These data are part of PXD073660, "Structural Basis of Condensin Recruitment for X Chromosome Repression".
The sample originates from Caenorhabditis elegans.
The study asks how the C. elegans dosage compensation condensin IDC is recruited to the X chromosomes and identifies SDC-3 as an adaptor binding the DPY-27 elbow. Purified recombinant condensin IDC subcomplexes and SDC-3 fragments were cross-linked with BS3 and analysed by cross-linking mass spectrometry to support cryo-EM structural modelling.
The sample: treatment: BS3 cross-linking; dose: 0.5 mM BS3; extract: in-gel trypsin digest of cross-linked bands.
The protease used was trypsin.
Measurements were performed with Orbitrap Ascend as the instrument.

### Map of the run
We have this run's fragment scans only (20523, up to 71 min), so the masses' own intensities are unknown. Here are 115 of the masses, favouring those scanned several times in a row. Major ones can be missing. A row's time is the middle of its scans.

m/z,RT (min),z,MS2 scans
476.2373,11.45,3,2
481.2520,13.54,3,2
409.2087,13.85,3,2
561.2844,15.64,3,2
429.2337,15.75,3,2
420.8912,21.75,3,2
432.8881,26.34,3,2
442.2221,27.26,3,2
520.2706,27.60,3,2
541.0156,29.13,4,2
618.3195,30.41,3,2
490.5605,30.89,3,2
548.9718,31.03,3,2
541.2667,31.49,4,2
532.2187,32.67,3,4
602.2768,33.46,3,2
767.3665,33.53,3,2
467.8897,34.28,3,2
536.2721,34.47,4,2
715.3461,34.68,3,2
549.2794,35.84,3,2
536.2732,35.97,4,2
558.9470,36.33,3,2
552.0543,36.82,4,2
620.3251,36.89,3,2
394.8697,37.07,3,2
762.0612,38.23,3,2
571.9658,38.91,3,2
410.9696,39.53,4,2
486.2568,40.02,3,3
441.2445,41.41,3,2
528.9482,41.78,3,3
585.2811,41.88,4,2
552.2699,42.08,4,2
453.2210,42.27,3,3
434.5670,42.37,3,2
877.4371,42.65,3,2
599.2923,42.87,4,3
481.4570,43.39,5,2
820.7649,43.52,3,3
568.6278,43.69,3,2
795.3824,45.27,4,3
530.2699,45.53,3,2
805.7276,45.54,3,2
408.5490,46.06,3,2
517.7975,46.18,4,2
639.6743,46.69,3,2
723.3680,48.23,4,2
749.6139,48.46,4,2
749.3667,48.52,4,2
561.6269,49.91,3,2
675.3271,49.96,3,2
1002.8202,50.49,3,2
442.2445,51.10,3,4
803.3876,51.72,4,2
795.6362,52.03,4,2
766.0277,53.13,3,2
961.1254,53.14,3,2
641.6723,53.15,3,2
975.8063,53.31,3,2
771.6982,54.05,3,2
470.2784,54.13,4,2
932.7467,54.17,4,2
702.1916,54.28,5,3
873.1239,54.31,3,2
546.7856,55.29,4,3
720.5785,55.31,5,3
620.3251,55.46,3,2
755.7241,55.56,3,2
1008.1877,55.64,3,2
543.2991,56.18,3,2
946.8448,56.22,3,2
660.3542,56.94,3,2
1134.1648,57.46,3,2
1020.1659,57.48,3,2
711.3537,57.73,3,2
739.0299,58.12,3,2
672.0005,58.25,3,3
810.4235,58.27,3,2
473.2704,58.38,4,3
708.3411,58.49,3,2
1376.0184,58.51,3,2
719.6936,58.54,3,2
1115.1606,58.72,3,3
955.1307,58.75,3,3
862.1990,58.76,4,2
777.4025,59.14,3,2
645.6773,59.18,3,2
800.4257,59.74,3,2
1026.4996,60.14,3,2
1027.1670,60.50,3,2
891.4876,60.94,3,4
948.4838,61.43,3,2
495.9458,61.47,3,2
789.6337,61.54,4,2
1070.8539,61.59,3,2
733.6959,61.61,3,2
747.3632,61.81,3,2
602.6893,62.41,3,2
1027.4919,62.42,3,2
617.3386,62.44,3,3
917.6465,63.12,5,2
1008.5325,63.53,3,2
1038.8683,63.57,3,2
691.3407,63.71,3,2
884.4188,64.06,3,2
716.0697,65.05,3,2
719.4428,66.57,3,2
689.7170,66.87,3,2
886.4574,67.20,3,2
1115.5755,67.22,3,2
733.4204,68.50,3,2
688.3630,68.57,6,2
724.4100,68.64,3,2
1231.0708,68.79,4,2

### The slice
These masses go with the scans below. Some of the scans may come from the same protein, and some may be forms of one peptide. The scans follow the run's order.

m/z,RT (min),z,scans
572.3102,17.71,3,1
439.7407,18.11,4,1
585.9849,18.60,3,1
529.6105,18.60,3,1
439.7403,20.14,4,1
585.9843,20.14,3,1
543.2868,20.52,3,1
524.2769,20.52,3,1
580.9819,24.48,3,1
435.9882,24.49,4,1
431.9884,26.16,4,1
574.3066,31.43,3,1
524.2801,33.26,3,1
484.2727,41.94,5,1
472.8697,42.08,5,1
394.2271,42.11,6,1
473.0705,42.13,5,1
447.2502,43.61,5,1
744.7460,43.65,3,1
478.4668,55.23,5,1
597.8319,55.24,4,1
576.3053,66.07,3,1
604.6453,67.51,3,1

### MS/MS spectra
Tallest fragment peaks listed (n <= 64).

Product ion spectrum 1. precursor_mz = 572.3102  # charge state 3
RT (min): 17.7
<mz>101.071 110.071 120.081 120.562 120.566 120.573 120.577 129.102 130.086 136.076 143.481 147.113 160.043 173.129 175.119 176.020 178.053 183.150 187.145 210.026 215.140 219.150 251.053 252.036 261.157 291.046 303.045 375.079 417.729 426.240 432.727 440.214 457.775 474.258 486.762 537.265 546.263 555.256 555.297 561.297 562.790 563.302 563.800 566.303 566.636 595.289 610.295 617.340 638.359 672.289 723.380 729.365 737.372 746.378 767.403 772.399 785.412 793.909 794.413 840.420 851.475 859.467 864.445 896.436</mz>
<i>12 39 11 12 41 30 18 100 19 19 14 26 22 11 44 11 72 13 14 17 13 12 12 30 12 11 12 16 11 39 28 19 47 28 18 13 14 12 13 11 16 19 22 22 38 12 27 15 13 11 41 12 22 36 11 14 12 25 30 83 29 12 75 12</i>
Likeliest peptide: no peptide assigned

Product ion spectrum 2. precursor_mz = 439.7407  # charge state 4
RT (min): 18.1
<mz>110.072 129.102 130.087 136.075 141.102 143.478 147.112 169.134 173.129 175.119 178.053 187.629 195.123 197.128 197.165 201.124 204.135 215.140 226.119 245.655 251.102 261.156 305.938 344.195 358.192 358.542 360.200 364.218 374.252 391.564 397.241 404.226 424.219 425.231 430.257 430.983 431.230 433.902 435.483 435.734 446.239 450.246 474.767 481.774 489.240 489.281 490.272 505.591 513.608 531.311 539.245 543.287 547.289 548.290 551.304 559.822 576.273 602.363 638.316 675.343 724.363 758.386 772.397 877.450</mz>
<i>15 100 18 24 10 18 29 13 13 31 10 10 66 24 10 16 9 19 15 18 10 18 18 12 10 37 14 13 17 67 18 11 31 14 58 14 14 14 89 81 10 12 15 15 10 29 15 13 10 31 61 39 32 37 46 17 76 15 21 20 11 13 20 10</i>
Likeliest peptide: KLSQEH(+57.02)KPLVDYNK
Confidence: 20%
Other possibilities: KLSQEHK(+57.02)PLVDYNK - 20%; K(+57.02)LSQEHKPLVDYNK - 15%; (+57.02)-KLSQEHKPLVDYNK - 10%; something unlisted - 35%
Explained peaks (first sequence):
110.072,imm H
129.102,y1-H2O
130.087,y1-NH3
136.075,imm Y
147.112,y1
261.156,y2
424.219,y3
433.902,y10 3+
435.483,precursor-NH3 4+
435.734,precursor-NH3 4+ iso1
446.239,b7-NH3 2+
505.591,y12 3+
539.245,y4
543.287,y13 3+
551.304,b9-NH3 2+
559.822,b9 2+
638.316,y5

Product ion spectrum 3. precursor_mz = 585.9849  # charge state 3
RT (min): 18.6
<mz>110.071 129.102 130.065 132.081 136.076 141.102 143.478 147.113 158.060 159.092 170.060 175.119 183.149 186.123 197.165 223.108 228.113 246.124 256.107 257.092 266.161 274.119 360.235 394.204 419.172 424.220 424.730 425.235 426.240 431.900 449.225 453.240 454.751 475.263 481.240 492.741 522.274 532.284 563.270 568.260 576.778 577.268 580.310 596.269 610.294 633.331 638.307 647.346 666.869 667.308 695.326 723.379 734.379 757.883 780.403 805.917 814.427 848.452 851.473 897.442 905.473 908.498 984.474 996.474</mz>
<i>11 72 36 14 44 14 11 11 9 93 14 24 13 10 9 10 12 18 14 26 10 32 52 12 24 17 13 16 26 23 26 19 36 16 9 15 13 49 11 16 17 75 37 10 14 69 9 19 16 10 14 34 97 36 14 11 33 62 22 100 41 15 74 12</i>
Likeliest peptide: KLSQEHKPLVD(+57.02)YNK
Confidence: 65%
Other possibilities: something unlisted - 35%
Explained peaks:
110.071,imm H
129.102,y1-H2O
136.076,imm Y
147.113,y1
424.220,y3
426.240,b7 2+
453.240,y7 2+
580.310,precursor-NH3 3+
596.269,y4
666.869,b11 2+
723.379,b6
757.883,y12 2+
805.917,y13-NH3 2+
814.427,y13 2+
851.473,b7
905.473,y7

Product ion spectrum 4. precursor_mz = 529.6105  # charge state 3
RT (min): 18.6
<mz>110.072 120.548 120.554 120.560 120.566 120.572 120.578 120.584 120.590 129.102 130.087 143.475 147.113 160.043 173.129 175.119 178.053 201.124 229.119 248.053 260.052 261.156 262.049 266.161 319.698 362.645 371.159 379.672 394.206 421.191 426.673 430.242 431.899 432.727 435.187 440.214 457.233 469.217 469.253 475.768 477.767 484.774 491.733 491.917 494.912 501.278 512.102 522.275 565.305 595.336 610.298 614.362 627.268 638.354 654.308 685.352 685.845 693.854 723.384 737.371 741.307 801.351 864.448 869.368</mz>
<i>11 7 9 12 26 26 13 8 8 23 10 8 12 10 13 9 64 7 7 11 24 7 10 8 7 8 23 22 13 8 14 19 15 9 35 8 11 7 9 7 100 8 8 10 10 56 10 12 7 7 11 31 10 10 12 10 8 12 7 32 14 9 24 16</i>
Likeliest peptide: unknown

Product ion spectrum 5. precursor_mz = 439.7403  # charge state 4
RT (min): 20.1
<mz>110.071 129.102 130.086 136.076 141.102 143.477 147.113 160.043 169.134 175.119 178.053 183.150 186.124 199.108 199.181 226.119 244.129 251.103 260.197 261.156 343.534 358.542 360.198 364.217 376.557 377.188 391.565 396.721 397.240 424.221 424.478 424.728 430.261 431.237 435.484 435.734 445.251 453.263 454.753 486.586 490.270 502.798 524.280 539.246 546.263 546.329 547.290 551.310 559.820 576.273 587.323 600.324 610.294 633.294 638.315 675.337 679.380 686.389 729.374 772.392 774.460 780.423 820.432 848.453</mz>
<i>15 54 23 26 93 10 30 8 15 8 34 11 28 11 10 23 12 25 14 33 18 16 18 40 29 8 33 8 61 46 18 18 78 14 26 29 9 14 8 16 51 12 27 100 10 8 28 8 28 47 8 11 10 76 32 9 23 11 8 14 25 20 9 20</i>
Likeliest peptide: K(+57.02)LSQEHKPLVDYNK
Confidence: 60%
Other possibilities: (+57.02)-KLSQEHKPLVDYNK - 25%; something unlisted - 15%
Explained peaks (first sequence):
110.071,imm H
129.102,y1-H2O
130.086,y1-NH3
136.076,imm Y
141.102,b2-H2O 2+
147.113,y1
244.129,y2-NH3
261.156,y2
424.221,y3
424.728,y7 2+
435.484,precursor-NH3 4+
435.734,precursor-NH3 4+ iso1
454.753,b7 2+
486.586,y12 3+
524.280,y13 3+
539.246,y4
551.310,b9-NH3 2+
559.820,b9 2+
638.315,y5
729.374,y12 2+
848.453,y7

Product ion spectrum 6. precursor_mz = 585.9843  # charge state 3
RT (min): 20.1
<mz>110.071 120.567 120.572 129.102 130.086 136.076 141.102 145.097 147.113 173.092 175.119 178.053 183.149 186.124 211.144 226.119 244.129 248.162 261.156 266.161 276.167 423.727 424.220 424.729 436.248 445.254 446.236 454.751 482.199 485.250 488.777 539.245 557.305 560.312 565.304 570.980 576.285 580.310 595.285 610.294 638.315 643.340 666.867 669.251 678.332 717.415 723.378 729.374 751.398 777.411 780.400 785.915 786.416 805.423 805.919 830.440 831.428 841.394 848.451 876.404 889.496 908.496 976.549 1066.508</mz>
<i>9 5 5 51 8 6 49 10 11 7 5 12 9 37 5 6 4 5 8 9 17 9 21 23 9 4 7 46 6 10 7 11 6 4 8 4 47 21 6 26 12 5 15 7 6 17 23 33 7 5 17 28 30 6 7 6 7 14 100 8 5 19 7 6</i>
Likeliest peptide: K(+57.02)LSQEHKPLVDYNK
Confidence: 70%
Other possibilities: (+57.02)-KLSQEHKPLVDYNK - 20%
Explained peaks (first sequence):
110.071,imm H
129.102,y1-H2O
130.086,y1-NH3
136.076,imm Y
141.102,b2-H2O 2+
147.113,y1
183.149,internal PL-CO
211.144,internal PL
244.129,y2-NH3
261.156,y2
266.161,internal HK
424.220,y3
424.729,y7 2+
446.236,b7-NH3 2+
454.751,b7 2+
482.199,internal SQEH
488.777,y8 2+
539.245,y4
557.305,y9 2+
580.310,precursor-NH3 3+
638.315,y5
643.340,b5
666.867,b11 2+
729.374,y12 2+
751.398,y6
780.400,b6
785.915,y13 2+
786.416,y13 2+ iso1
805.423,b13 2+
805.919,b13 2+ iso1
830.440,y7-H2O
831.428,y7-NH3
848.451,y7
908.496,b7
976.549,y8

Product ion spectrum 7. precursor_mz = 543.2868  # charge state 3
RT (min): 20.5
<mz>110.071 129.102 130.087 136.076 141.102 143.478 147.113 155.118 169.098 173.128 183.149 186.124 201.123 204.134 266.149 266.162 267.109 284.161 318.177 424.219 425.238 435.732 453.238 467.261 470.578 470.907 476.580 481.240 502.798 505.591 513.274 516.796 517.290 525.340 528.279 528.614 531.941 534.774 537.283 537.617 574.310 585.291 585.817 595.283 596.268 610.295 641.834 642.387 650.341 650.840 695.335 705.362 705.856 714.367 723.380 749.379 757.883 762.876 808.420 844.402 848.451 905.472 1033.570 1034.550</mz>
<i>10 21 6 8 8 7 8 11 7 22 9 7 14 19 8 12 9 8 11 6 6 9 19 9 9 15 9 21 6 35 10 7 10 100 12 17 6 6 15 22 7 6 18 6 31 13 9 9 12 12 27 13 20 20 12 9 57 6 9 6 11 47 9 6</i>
Likeliest peptide: unknown

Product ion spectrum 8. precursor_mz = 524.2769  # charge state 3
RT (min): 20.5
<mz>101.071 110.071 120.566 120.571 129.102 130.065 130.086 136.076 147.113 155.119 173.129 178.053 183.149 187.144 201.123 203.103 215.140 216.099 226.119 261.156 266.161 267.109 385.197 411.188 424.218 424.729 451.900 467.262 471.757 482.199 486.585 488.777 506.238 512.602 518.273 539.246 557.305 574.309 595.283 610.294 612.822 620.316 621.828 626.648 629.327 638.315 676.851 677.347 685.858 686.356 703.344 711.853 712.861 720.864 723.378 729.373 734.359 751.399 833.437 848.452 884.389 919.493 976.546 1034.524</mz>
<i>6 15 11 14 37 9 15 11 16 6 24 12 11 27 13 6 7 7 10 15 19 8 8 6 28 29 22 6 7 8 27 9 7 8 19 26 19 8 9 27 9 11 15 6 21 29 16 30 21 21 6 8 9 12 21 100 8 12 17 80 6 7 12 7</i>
Likeliest peptide: LSQEHKPLVDYNK
Confidence: 99%
Explained peaks:
101.071,imm Q
110.071,imm H
129.102,y1-H2O
130.086,y1-NH3
136.076,imm Y
147.113,y1
173.129,a2
201.123,b2
216.099,internal SQ
261.156,y2
266.161,internal HK
267.109,internal EH
424.218,y3
424.729,y7 2+
467.262,b8 2+
482.199,internal SQEH
486.585,y12 3+
488.777,y8 2+
518.273,precursor-H2O 3+
539.246,y4
557.305,y9 2+
574.309,b10 2+
595.283,b5
612.822,y10-H2O 2+
621.828,y10 2+
638.315,y5
676.851,y11-H2O 2+
677.347,y11-NH3 2+
685.858,y11 2+
686.356,y11 2+ iso1
712.861,b12 2+
720.864,y12-NH3 2+
723.378,b6
729.373,y12 2+
751.399,y6
848.452,y7
976.546,y8

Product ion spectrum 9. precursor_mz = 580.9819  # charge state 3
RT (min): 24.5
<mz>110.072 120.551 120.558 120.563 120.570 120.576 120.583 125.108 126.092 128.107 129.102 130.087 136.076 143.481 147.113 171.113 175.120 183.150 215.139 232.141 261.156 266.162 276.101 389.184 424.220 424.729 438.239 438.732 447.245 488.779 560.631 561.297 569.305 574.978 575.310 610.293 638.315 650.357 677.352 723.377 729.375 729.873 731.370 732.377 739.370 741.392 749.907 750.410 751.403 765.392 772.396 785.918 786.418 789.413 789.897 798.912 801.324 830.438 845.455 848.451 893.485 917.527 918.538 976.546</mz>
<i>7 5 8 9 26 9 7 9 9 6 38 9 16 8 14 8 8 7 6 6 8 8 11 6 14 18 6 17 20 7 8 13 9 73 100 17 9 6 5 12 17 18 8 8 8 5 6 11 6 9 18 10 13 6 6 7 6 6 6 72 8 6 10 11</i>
Compared with scan 8, this peptide measures about 170.12 Da heavier. Recurring here: that scan's y3, y5, y6, y7, y7 2+, y8, y8 2+ and y12 2+. Shifted by that mass: scan 8's b5 to 765.392 (b6 here), b6 to 893.485 (b7 here).
Likeliest peptide: (+42.01)-KLSQEHKPLVDYNK
Confidence: 70%
Other possibilities: K(+42.01)LSQEHKPLVDYNK - 15%
Explained peaks (first sequence):
110.072,imm H
129.102,y1-H2O
130.087,y1-NH3
136.076,imm Y
147.113,y1
171.113,b1
261.156,y2
266.162,internal HK
424.220,y3
424.729,y7 2+
438.239,b7-H2O 2+
438.732,b7-NH3 2+
447.245,b7 2+
488.779,y8 2+
574.978,precursor-H2O 3+
575.310,precursor-NH3 3+
638.315,y5
650.357,b11-H2O 2+
677.352,y11-NH3 2+
729.375,y12 2+
729.873,y12 2+ iso1
732.377,b12-NH3 2+
751.403,y6
765.392,b6
785.918,y13 2+
786.418,y13 2+ iso1
789.413,b13-NH3 2+
830.438,y7-H2O
848.451,y7
893.485,b7
976.546,y8

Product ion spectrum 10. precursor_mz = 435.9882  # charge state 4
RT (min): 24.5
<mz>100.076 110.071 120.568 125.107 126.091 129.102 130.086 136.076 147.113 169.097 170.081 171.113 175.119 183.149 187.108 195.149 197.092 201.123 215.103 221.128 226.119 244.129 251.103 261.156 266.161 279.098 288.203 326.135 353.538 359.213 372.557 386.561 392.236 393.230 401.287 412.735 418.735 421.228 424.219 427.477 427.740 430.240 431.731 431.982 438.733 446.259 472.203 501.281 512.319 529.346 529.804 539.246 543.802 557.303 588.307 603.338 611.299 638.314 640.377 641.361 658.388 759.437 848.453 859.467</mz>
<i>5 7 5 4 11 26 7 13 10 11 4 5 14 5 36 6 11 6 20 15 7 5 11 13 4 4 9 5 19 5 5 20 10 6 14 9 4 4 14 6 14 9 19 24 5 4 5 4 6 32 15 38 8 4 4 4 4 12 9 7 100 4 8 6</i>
Relative to scan 8, this peptide measures about 170.11 Da heavier. Shared peaks include that scan's y1, y2, y3, y4, y5, y7 and y9 2+.
Likeliest peptide: (+42.01)-KLSQEHKPLVDYNK
Confidence: 80%
Other possibilities: K(+42.01)LSQEHKPLVDYNK - 5%
Explained peaks (first sequence):
110.071,imm H
129.102,y1-H2O
130.086,y1-NH3
136.076,imm Y
147.113,y1
171.113,b1
244.129,y2-NH3
261.156,y2
424.219,y3
431.731,precursor-NH3 4+
431.982,precursor-NH3 4+ iso1
438.733,b7-NH3 2+
539.246,y4
543.802,b9-NH3 2+
557.303,y9 2+
611.299,b5-NH3
638.314,y5
848.453,y7

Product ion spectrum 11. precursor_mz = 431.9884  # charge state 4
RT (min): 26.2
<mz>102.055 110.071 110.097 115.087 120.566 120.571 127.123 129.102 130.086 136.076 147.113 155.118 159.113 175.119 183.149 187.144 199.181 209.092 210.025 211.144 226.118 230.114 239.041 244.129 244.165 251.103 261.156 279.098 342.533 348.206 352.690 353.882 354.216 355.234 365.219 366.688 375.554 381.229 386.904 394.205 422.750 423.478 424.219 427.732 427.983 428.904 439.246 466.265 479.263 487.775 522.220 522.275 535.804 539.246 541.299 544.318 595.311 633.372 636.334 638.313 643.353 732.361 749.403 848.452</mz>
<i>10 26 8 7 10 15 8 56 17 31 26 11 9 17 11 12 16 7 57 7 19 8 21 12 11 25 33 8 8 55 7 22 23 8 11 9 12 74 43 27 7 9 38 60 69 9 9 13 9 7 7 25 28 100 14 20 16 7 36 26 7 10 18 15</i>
Compared with scan 8, this peptide measures about 154.12 Da heavier. Shared peaks include that scan's y1, y2, y3, y4, y5 and y7. Shifted by that mass, divided by the ion's charge: scan 8's b2 to 355.234 (b3 here), b8 2+ to 544.318 (b9 2+ here).
Likeliest peptide: (+26.02)-KLSQEHKPLVDYNK
Confidence: 90%
Explained peaks:
102.055,imm E
110.071,imm H
127.123,a1
129.102,y1-H2O
130.086,y1-NH3
136.076,imm Y
147.113,y1
155.118,b1
183.149,internal PL-CO
211.144,internal PL
244.129,y2-NH3
251.103,internal DY-CO
261.156,y2
279.098,internal DY
355.234,b3
366.688,b6-NH3 2+
424.219,y3
427.732,precursor-NH3 4+
427.983,precursor-NH3 4+ iso1
439.246,b7 2+
466.265,b4-NH3
479.263,b8-NH3 2+
487.775,b8 2+
522.220,y4-NH3
535.804,b9-NH3 2+
539.246,y4
544.318,b9 2+
595.311,b5-NH3
638.313,y5
732.361,b6-NH3
848.452,y7

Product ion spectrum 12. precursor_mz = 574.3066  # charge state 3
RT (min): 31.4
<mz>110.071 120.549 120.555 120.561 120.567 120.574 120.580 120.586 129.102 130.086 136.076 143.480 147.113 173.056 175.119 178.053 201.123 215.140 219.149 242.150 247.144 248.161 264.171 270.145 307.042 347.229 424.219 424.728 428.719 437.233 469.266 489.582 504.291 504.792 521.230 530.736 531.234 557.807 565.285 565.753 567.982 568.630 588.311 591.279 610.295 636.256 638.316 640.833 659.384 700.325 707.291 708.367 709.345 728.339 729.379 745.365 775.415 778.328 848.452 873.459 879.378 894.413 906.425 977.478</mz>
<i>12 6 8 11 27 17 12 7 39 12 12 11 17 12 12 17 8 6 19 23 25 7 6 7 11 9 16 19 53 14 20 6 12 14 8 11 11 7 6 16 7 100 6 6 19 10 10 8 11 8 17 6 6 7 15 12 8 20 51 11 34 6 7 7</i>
Likeliest peptide: unknown

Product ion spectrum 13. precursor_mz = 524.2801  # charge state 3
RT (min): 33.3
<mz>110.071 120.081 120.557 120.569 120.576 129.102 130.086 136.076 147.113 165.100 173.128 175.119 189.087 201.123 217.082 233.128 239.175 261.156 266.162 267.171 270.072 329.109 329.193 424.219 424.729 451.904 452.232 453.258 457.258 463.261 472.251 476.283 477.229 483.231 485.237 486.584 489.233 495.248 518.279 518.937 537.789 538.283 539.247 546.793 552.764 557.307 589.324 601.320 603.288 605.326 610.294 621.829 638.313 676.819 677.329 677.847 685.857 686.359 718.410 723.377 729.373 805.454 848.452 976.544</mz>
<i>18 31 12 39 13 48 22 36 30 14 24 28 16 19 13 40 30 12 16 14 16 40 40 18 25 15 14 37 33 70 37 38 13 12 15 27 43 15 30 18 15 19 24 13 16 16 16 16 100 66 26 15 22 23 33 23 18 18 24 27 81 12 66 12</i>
The same precursor as scan 8, but 13 min later. Recurring here: scan 8's y7, y7 2+, y8, y9 2+, y10 2+, y11 2+, y12 2+ and y12 3+.
Likeliest peptide: LSQEHKPLVDYNK
Confidence: 99%
Explained peaks:
110.071,imm H
129.102,y1-H2O
130.086,y1-NH3
136.076,imm Y
147.113,y1
173.128,a2
201.123,b2
261.156,y2
424.219,y3
424.729,y7 2+
486.584,y12 3+
518.279,precursor-H2O 3+
539.247,y4
557.307,y9 2+
621.829,y10 2+
638.313,y5
685.857,y11 2+
686.359,y11 2+ iso1
723.377,b6
729.373,y12 2+
848.452,y7
976.544,y8

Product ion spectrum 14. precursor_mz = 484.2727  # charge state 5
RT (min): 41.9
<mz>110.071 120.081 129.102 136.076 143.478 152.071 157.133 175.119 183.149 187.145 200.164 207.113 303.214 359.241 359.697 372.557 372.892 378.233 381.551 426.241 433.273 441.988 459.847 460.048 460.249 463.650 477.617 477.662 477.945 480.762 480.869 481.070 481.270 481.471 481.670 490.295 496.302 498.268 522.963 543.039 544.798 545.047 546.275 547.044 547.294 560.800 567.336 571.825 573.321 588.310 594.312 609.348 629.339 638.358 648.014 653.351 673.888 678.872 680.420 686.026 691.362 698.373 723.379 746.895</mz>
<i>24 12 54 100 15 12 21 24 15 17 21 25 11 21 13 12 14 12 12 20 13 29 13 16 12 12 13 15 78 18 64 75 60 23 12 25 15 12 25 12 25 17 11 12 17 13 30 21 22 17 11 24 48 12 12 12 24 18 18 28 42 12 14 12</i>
Likeliest peptide: KLSQEHKPLVDYNK(+57.02)LAHALR
Confidence: 90%
Explained peaks:
110.071,imm H
136.076,imm Y
175.119,y1
359.241,y3
381.551,y9 3+
426.241,b7 2+
433.273,y7 2+
480.869,precursor-NH3 5+
481.070,precursor-NH3 5+ iso1
481.270,precursor-NH3 5+ iso2
481.471,precursor-NH3 5+ iso3
490.295,y8 2+
496.302,y4
522.963,y13 3+
567.336,y5
571.825,y9 2+
629.339,y10 2+
638.358,b11 2+
678.872,y11 2+
680.420,y6
723.379,b6

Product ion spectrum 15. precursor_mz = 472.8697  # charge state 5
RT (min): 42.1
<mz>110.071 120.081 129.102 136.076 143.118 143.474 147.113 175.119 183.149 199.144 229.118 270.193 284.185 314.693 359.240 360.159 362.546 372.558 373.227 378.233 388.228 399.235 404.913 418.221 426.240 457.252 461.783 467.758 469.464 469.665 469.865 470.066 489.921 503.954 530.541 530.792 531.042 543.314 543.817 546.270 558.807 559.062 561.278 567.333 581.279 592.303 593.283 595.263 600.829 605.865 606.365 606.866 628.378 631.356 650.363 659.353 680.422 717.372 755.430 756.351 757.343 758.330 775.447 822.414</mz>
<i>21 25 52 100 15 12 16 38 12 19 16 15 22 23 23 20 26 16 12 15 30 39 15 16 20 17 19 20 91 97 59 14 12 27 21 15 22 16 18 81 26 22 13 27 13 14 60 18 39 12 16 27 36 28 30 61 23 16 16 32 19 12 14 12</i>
Against scan 14, the neutral mass is about 57.01 Da lighter. The peaks in common include that scan's b7 2+, y1, y3, y5 and y6. Shifted by that mass, divided by the ion's charge: scan 14's y8 2+ to 461.783, y9 2+ to 543.314, y9 3+ to 362.546, y10 2+ to 600.829, y11 2+ to 650.363.
Likeliest peptide: KLSQEHKPLVDYNKLAHALR
Confidence: 90%
Explained peaks:
110.071,imm H
136.076,imm Y
175.119,y1
270.193,y2-H2O
359.240,y3
362.546,y9 3+
426.240,b7 2+
461.783,y8 2+
469.464,precursor-NH3 5+
469.665,precursor-NH3 5+ iso1
469.865,precursor-NH3 5+ iso2
470.066,precursor-NH3 5+ iso3
503.954,y13 3+
543.314,y9 2+
543.817,y9 2+ iso1
567.333,y5
600.829,y10 2+
650.363,y11 2+
680.422,y6
755.430,y13 2+

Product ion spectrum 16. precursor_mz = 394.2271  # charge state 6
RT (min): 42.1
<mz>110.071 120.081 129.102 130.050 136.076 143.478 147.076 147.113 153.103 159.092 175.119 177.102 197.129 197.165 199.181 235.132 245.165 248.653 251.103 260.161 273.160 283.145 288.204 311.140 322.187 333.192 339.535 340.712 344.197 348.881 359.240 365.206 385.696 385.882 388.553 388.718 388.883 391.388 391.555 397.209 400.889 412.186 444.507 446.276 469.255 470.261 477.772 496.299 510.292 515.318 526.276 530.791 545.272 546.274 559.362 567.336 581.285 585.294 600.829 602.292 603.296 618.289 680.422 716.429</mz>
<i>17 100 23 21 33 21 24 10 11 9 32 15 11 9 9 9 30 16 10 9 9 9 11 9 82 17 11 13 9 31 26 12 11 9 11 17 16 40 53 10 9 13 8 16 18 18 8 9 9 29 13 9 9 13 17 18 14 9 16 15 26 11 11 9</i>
Same neutral mass as scan 15, in a different charge state and at about the same time. Recurring here: that scan's y1, y3, y5, y6 and y10 2+.
Likeliest peptide: KLSQEHKPLVDYNKLAHALR
Confidence: 90%
Explained peaks:
110.071,imm H
136.076,imm Y
175.119,y1
248.653,y4 2+
288.204,y2
322.187,internal LAH
340.712,y6 2+
359.240,y3
391.388,precursor-NH3 6+
391.555,precursor-NH3 6+ iso1
400.889,y10 3+
496.299,y4
567.336,y5
600.829,y10 2+
680.422,y6

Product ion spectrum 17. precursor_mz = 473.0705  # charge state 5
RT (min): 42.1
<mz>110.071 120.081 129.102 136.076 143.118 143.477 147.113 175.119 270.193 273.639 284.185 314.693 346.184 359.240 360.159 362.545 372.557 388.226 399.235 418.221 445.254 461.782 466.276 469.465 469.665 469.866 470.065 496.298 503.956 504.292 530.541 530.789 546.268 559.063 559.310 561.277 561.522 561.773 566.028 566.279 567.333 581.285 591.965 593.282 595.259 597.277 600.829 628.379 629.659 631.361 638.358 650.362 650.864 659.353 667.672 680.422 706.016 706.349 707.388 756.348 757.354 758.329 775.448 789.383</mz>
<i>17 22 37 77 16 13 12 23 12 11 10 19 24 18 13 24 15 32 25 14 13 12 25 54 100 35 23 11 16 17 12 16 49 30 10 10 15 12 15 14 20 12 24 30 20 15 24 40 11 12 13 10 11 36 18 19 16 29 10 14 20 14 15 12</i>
Likeliest peptide: KLSQEHKPLVDYNKLAHALR with an M+1 precursor
Confidence: 99%
Explained peaks:
110.071,imm H
136.076,imm Y
175.119,y1
270.193,y2-H2O
359.240,y3
362.545,y9 3+
461.782,y8 2+
469.465,precursor-NH3 5+
469.665,precursor-NH3 5+ iso1
469.866,precursor-NH3 5+ iso2
470.065,precursor-NH3 5+ iso3
496.298,y4
503.956,y13 3+
504.292,y13 3+ iso1
567.333,y5
600.829,y10 2+
638.358,b11 2+
650.362,y11 2+
650.864,y11 2+ iso1
680.422,y6
706.349,b6-NH3

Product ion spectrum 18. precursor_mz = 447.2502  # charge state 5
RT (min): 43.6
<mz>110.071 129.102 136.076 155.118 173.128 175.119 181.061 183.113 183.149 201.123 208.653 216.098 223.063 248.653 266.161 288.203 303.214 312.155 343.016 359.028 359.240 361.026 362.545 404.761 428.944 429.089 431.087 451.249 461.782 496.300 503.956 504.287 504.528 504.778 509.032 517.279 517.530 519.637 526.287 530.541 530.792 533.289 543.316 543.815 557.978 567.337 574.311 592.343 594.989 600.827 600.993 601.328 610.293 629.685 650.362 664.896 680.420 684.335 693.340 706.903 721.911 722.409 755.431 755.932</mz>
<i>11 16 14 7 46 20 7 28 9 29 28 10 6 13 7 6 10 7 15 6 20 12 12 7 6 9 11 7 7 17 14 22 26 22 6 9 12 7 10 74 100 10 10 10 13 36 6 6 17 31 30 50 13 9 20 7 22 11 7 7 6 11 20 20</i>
Relative to scan 15, the neutral mass is about 128.10 Da lighter. Recurring here: scan 15's y6, y8 2+, y9 2+, y9 3+, y10 2+, y11 2+, y13 2+ and y13 3+.
Likeliest peptide: LSQEHKPLVDYNKLAHALR
Confidence: 99%
Explained peaks:
110.071,imm H
136.076,imm Y
173.128,a2
175.119,y1
183.113,b2-H2O
201.123,b2
248.653,y4 2+
288.203,y2
312.155,b3-NH3
359.240,y3
362.545,y9 3+
404.761,y7 2+
461.782,y8 2+
496.300,y4
503.956,y13 3+
504.287,y13 3+ iso1
543.316,y9 2+
543.815,y9 2+ iso1
567.337,y5
574.311,b10 2+
592.343,y15 3+
600.827,y10 2+
650.362,y11 2+
680.420,y6
706.903,y12 2+
755.431,y13 2+
755.932,y13 2+ iso1

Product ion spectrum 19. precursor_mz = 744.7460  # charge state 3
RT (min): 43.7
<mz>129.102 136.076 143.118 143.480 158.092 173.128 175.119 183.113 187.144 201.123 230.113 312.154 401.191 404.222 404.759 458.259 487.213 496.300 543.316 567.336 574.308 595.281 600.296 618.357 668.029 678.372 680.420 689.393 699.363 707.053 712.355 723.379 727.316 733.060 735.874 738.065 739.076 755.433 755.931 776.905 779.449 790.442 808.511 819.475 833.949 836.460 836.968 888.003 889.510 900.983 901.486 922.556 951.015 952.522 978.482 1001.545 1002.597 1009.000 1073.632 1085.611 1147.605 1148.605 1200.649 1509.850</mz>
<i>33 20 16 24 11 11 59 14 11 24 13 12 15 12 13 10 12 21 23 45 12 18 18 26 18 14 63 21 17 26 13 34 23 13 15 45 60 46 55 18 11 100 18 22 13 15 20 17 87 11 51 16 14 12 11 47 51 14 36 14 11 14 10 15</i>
The same neutral mass as scan 18, at another charge and at about the same time. The peaks in common include scan 18's b10 2+, y1, y4, y5, y6, y7 2+, y9 2+ and y13 2+.
Likeliest peptide: LSQEHKPLVDYNKLAHALR
Confidence: 99%
Explained peaks:
136.076,imm Y
158.092,y1-NH3
173.128,a2
175.119,y1
183.113,b2-H2O
201.123,b2
312.154,b3-NH3
404.759,y7 2+
458.259,b8-H2O 2+
496.300,y4
543.316,y9 2+
567.336,y5
574.308,b10 2+
595.281,b5
680.420,y6
707.053,y18 3+
723.379,b6
739.076,precursor-NH3 3+
755.433,y13 2+
755.931,y13 2+ iso1
776.905,b13 2+
808.511,y7
819.475,y14 2+
888.003,y15 2+
922.556,y8
952.522,y16 2+
1085.611,y9
1147.605,b10
1148.605,b10 iso1
1200.649,y10
1509.850,y13

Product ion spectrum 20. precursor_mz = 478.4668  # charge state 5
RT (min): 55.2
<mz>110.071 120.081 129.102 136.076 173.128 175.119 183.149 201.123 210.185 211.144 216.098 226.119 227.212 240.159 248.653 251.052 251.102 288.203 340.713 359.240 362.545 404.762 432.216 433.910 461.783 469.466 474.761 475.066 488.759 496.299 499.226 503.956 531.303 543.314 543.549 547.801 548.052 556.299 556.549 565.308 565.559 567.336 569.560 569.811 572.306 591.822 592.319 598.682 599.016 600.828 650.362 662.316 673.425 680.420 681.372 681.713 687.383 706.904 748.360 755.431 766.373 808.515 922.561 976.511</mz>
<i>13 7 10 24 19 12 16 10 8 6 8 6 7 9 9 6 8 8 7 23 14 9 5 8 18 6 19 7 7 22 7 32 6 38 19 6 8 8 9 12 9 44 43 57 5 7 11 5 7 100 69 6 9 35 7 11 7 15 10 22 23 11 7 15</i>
Likeliest peptide: KLSQEHK(+27.99)PLVDYNKLAHALR
Confidence: 40%
Other possibilities: KLS(+27.99)QEHKPLVDYNKLAHALR - 25%; K(+27.99)LSQEHKPLVDYNKLAHALR - 15%; (+27.99)-KLSQEHKPLVDYNKLAHALR - 10%; something unlisted - 10%
Explained peaks (first sequence):
110.071,imm H
136.076,imm Y
173.128,internal LS-CO
175.119,y1
183.149,internal PL-CO
201.123,internal LS
211.144,internal PL
216.098,internal SQ
248.653,y4 2+
288.203,y2
340.713,y6 2+
359.240,y3
362.545,y9 3+
404.762,y7 2+
433.910,y11 3+
461.783,y8 2+
475.066,precursor-NH3 5+
496.299,y4
503.956,y13 3+
543.314,y9 2+
567.336,y5
591.822,y10-H2O 2+
592.319,y10-NH3 2+
600.828,y10 2+
650.362,y11 2+
680.420,y6
706.904,y12 2+
755.431,y13 2+
808.515,y7
922.561,y8

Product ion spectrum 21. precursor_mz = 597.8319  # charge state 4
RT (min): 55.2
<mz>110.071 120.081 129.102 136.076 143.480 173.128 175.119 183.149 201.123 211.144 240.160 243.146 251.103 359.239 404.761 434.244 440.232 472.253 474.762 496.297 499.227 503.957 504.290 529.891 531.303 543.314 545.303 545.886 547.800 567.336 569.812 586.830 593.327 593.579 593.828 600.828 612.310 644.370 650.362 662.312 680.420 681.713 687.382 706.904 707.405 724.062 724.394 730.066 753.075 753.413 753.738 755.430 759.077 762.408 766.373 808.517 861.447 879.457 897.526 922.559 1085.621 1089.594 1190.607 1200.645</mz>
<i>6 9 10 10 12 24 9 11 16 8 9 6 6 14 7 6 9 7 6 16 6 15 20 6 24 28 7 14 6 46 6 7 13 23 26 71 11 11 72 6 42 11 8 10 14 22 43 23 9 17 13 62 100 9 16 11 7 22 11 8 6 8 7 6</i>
Relative to scan 16, the neutral mass is about 27.98 Da heavier. The peaks in common include that scan's y1, y3, y4, y5, y6 and y10 2+.
Likeliest peptide: KLSQEHK(+27.99)PLVDYNKLAHALR
Confidence: 60%
Other possibilities: KLS(+27.99)QEHKPLVDYNKLAHALR - 15%; K(+27.99)LSQEHKPLVDYNKLAHALR - 10%; something unlisted - 15%
Explained peaks (first sequence):
110.071,imm H
136.076,imm Y
173.128,internal LS-CO
175.119,y1
183.149,internal PL-CO
201.123,internal LS
211.144,internal PL
243.146,internal NK
359.239,y3
404.761,y7 2+
440.232,b7 2+
496.297,y4
503.957,y13 3+
504.290,internal HK(+27.99)PL
543.314,y9 2+
545.303,b9 2+
567.336,y5
593.327,precursor-H2O 4+
593.579,precursor-NH3 4+
593.828,precursor-NH3 4+ iso1
600.828,y10 2+
650.362,y11 2+
680.420,y6
706.904,y12 2+
707.405,y12 2+ iso1
755.430,y13 2+
808.517,y7
922.559,y8
1085.621,y9
1089.594,b9
1200.645,y10

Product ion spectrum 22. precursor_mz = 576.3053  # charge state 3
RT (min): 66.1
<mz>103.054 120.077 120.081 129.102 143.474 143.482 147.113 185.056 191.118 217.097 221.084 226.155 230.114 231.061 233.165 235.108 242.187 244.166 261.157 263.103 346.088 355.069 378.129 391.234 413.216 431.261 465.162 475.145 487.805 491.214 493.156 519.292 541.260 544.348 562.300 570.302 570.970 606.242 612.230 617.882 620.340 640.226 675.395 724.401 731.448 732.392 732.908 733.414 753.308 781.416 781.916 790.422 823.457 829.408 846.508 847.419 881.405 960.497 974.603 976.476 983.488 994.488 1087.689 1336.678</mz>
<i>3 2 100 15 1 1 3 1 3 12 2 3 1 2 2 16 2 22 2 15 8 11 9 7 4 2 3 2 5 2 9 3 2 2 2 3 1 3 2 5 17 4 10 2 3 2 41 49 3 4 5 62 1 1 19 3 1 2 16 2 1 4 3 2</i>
Likeliest peptide: FDDDFIKLLTQFPK
Confidence: 99%
Explained peaks:
120.081,imm F
129.102,y1-H2O
147.113,y1
226.155,y2-H2O
230.114,internal TQ
231.061,internal DD
235.108,a2
242.187,internal IK
244.166,y2
263.103,b2
346.088,internal DDD
378.129,b3
391.234,y3
465.162,a4
475.145,b4-H2O
487.805,y8 2+
491.214,internal DDFI
493.156,b4
519.292,y4
544.348,y9 2+
570.302,precursor-H2O 3+
612.230,a5
617.882,y10 2+
620.340,y5
640.226,b5
675.395,y11 2+
724.401,y12-NH3 2+
732.908,y12 2+
733.414,y12 2+ iso1
753.308,b6
781.416,y13-H2O 2+
781.916,y13-NH3 2+
790.422,y13 2+
846.508,y7
881.405,b7
974.603,y8
976.476,b8-H2O
994.488,b8
1087.689,y9
1336.678,b11

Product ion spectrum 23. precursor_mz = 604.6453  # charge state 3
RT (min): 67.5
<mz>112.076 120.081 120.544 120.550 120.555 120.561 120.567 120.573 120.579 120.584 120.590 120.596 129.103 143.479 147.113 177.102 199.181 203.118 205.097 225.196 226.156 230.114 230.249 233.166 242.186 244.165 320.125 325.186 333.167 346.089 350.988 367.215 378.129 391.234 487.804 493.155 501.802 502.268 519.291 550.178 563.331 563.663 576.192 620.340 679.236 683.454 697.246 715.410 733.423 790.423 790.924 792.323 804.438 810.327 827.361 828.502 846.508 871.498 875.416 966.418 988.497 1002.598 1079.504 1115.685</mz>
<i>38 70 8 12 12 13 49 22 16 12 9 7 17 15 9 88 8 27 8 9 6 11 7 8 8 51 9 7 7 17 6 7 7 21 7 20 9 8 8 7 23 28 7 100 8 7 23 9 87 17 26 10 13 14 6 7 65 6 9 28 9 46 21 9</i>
Compared with scan 22, this peptide measures about 85.02 Da heavier. The peaks in common include that scan's y1, y2, y3, y4, y5 and y7. Shifted by that mass: that scan's b7 to 966.418 (b8 here), b8 to 1079.504 (b9 here).
Likeliest peptide: GFDDDFIK(+27.99)LLTQFPK
Confidence: 90%
Explained peaks:
120.081,imm F
129.103,y1-H2O
147.113,y1
177.102,a2
205.097,b2
226.156,y2-H2O
230.114,internal TQ
244.165,y2
320.125,b3
346.089,internal DDD
367.215,y6 2+
378.129,internal FDD
391.234,y3
493.155,internal FDDD
501.802,y8 2+
502.268,y4-NH3
519.291,y4
550.178,b5
620.340,y5
679.236,b6-H2O
697.246,b6
715.410,y6-H2O
733.423,y6
792.323,b7-H2O
810.327,b7
828.502,y7-H2O
846.508,y7
966.418,b8
1002.598,y8
1079.504,b9
1115.685,y9

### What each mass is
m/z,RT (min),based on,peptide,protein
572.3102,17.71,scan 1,unassigned,-
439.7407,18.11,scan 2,KLSQEH(+57.02)KPLVDYNK (only a guess),"sdc-3, if the peptide is right"
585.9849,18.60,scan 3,KLSQEHKPLVD(+57.02)YNK (uncertain),"sdc-3, if the peptide is right"
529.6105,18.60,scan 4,unassigned,-
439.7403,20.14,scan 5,K(+57.02)LSQEHKPLVDYNK (site uncertain),sdc-3
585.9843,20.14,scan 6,K(+57.02)LSQEHKPLVDYNK (site uncertain),sdc-3
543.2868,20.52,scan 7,unassigned,-
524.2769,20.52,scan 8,LSQEHKPLVDYNK,sdc-3
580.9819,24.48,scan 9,(+42.01)-KLSQEHKPLVDYNK (site uncertain),sdc-3
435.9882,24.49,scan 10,(+42.01)-KLSQEHKPLVDYNK (site uncertain),sdc-3
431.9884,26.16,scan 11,(+26.02)-KLSQEHKPLVDYNK,sdc-3
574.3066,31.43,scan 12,unassigned,-
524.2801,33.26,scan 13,LSQEHKPLVDYNK,sdc-3
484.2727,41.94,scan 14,KLSQEHKPLVDYNK(+57.02)LAHALR,sdc-3
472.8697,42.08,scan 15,KLSQEHKPLVDYNKLAHALR,sdc-3
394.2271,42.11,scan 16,KLSQEHKPLVDYNKLAHALR,sdc-3
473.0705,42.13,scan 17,KLSQEHKPLVDYNKLAHALR with an M+1 precursor,sdc-3
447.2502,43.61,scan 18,LSQEHKPLVDYNKLAHALR,sdc-3
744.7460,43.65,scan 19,LSQEHKPLVDYNKLAHALR,sdc-3
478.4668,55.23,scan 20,KLSQEHK(+27.99)PLVDYNKLAHALR (site uncertain),sdc-3
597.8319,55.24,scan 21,KLSQEHK(+27.99)PLVDYNKLAHALR (site uncertain),sdc-3
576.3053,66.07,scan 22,FDDDFIKLLTQFPK,sdc-3
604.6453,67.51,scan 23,GFDDDFIK(+27.99)LLTQFPK,sdc-3

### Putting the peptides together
- Scans 5, 6, 8, 9, 10, 11, 13, 14, 15, 16, 17, 18, 19, 20, 21, 22 and 23: 6 peptides of Zinc finger protein sdc-3 (sdc-3, P34706). These scans cover residues 1864-1898 of its 2150 residues. Scans 2 and 3 may belong here too.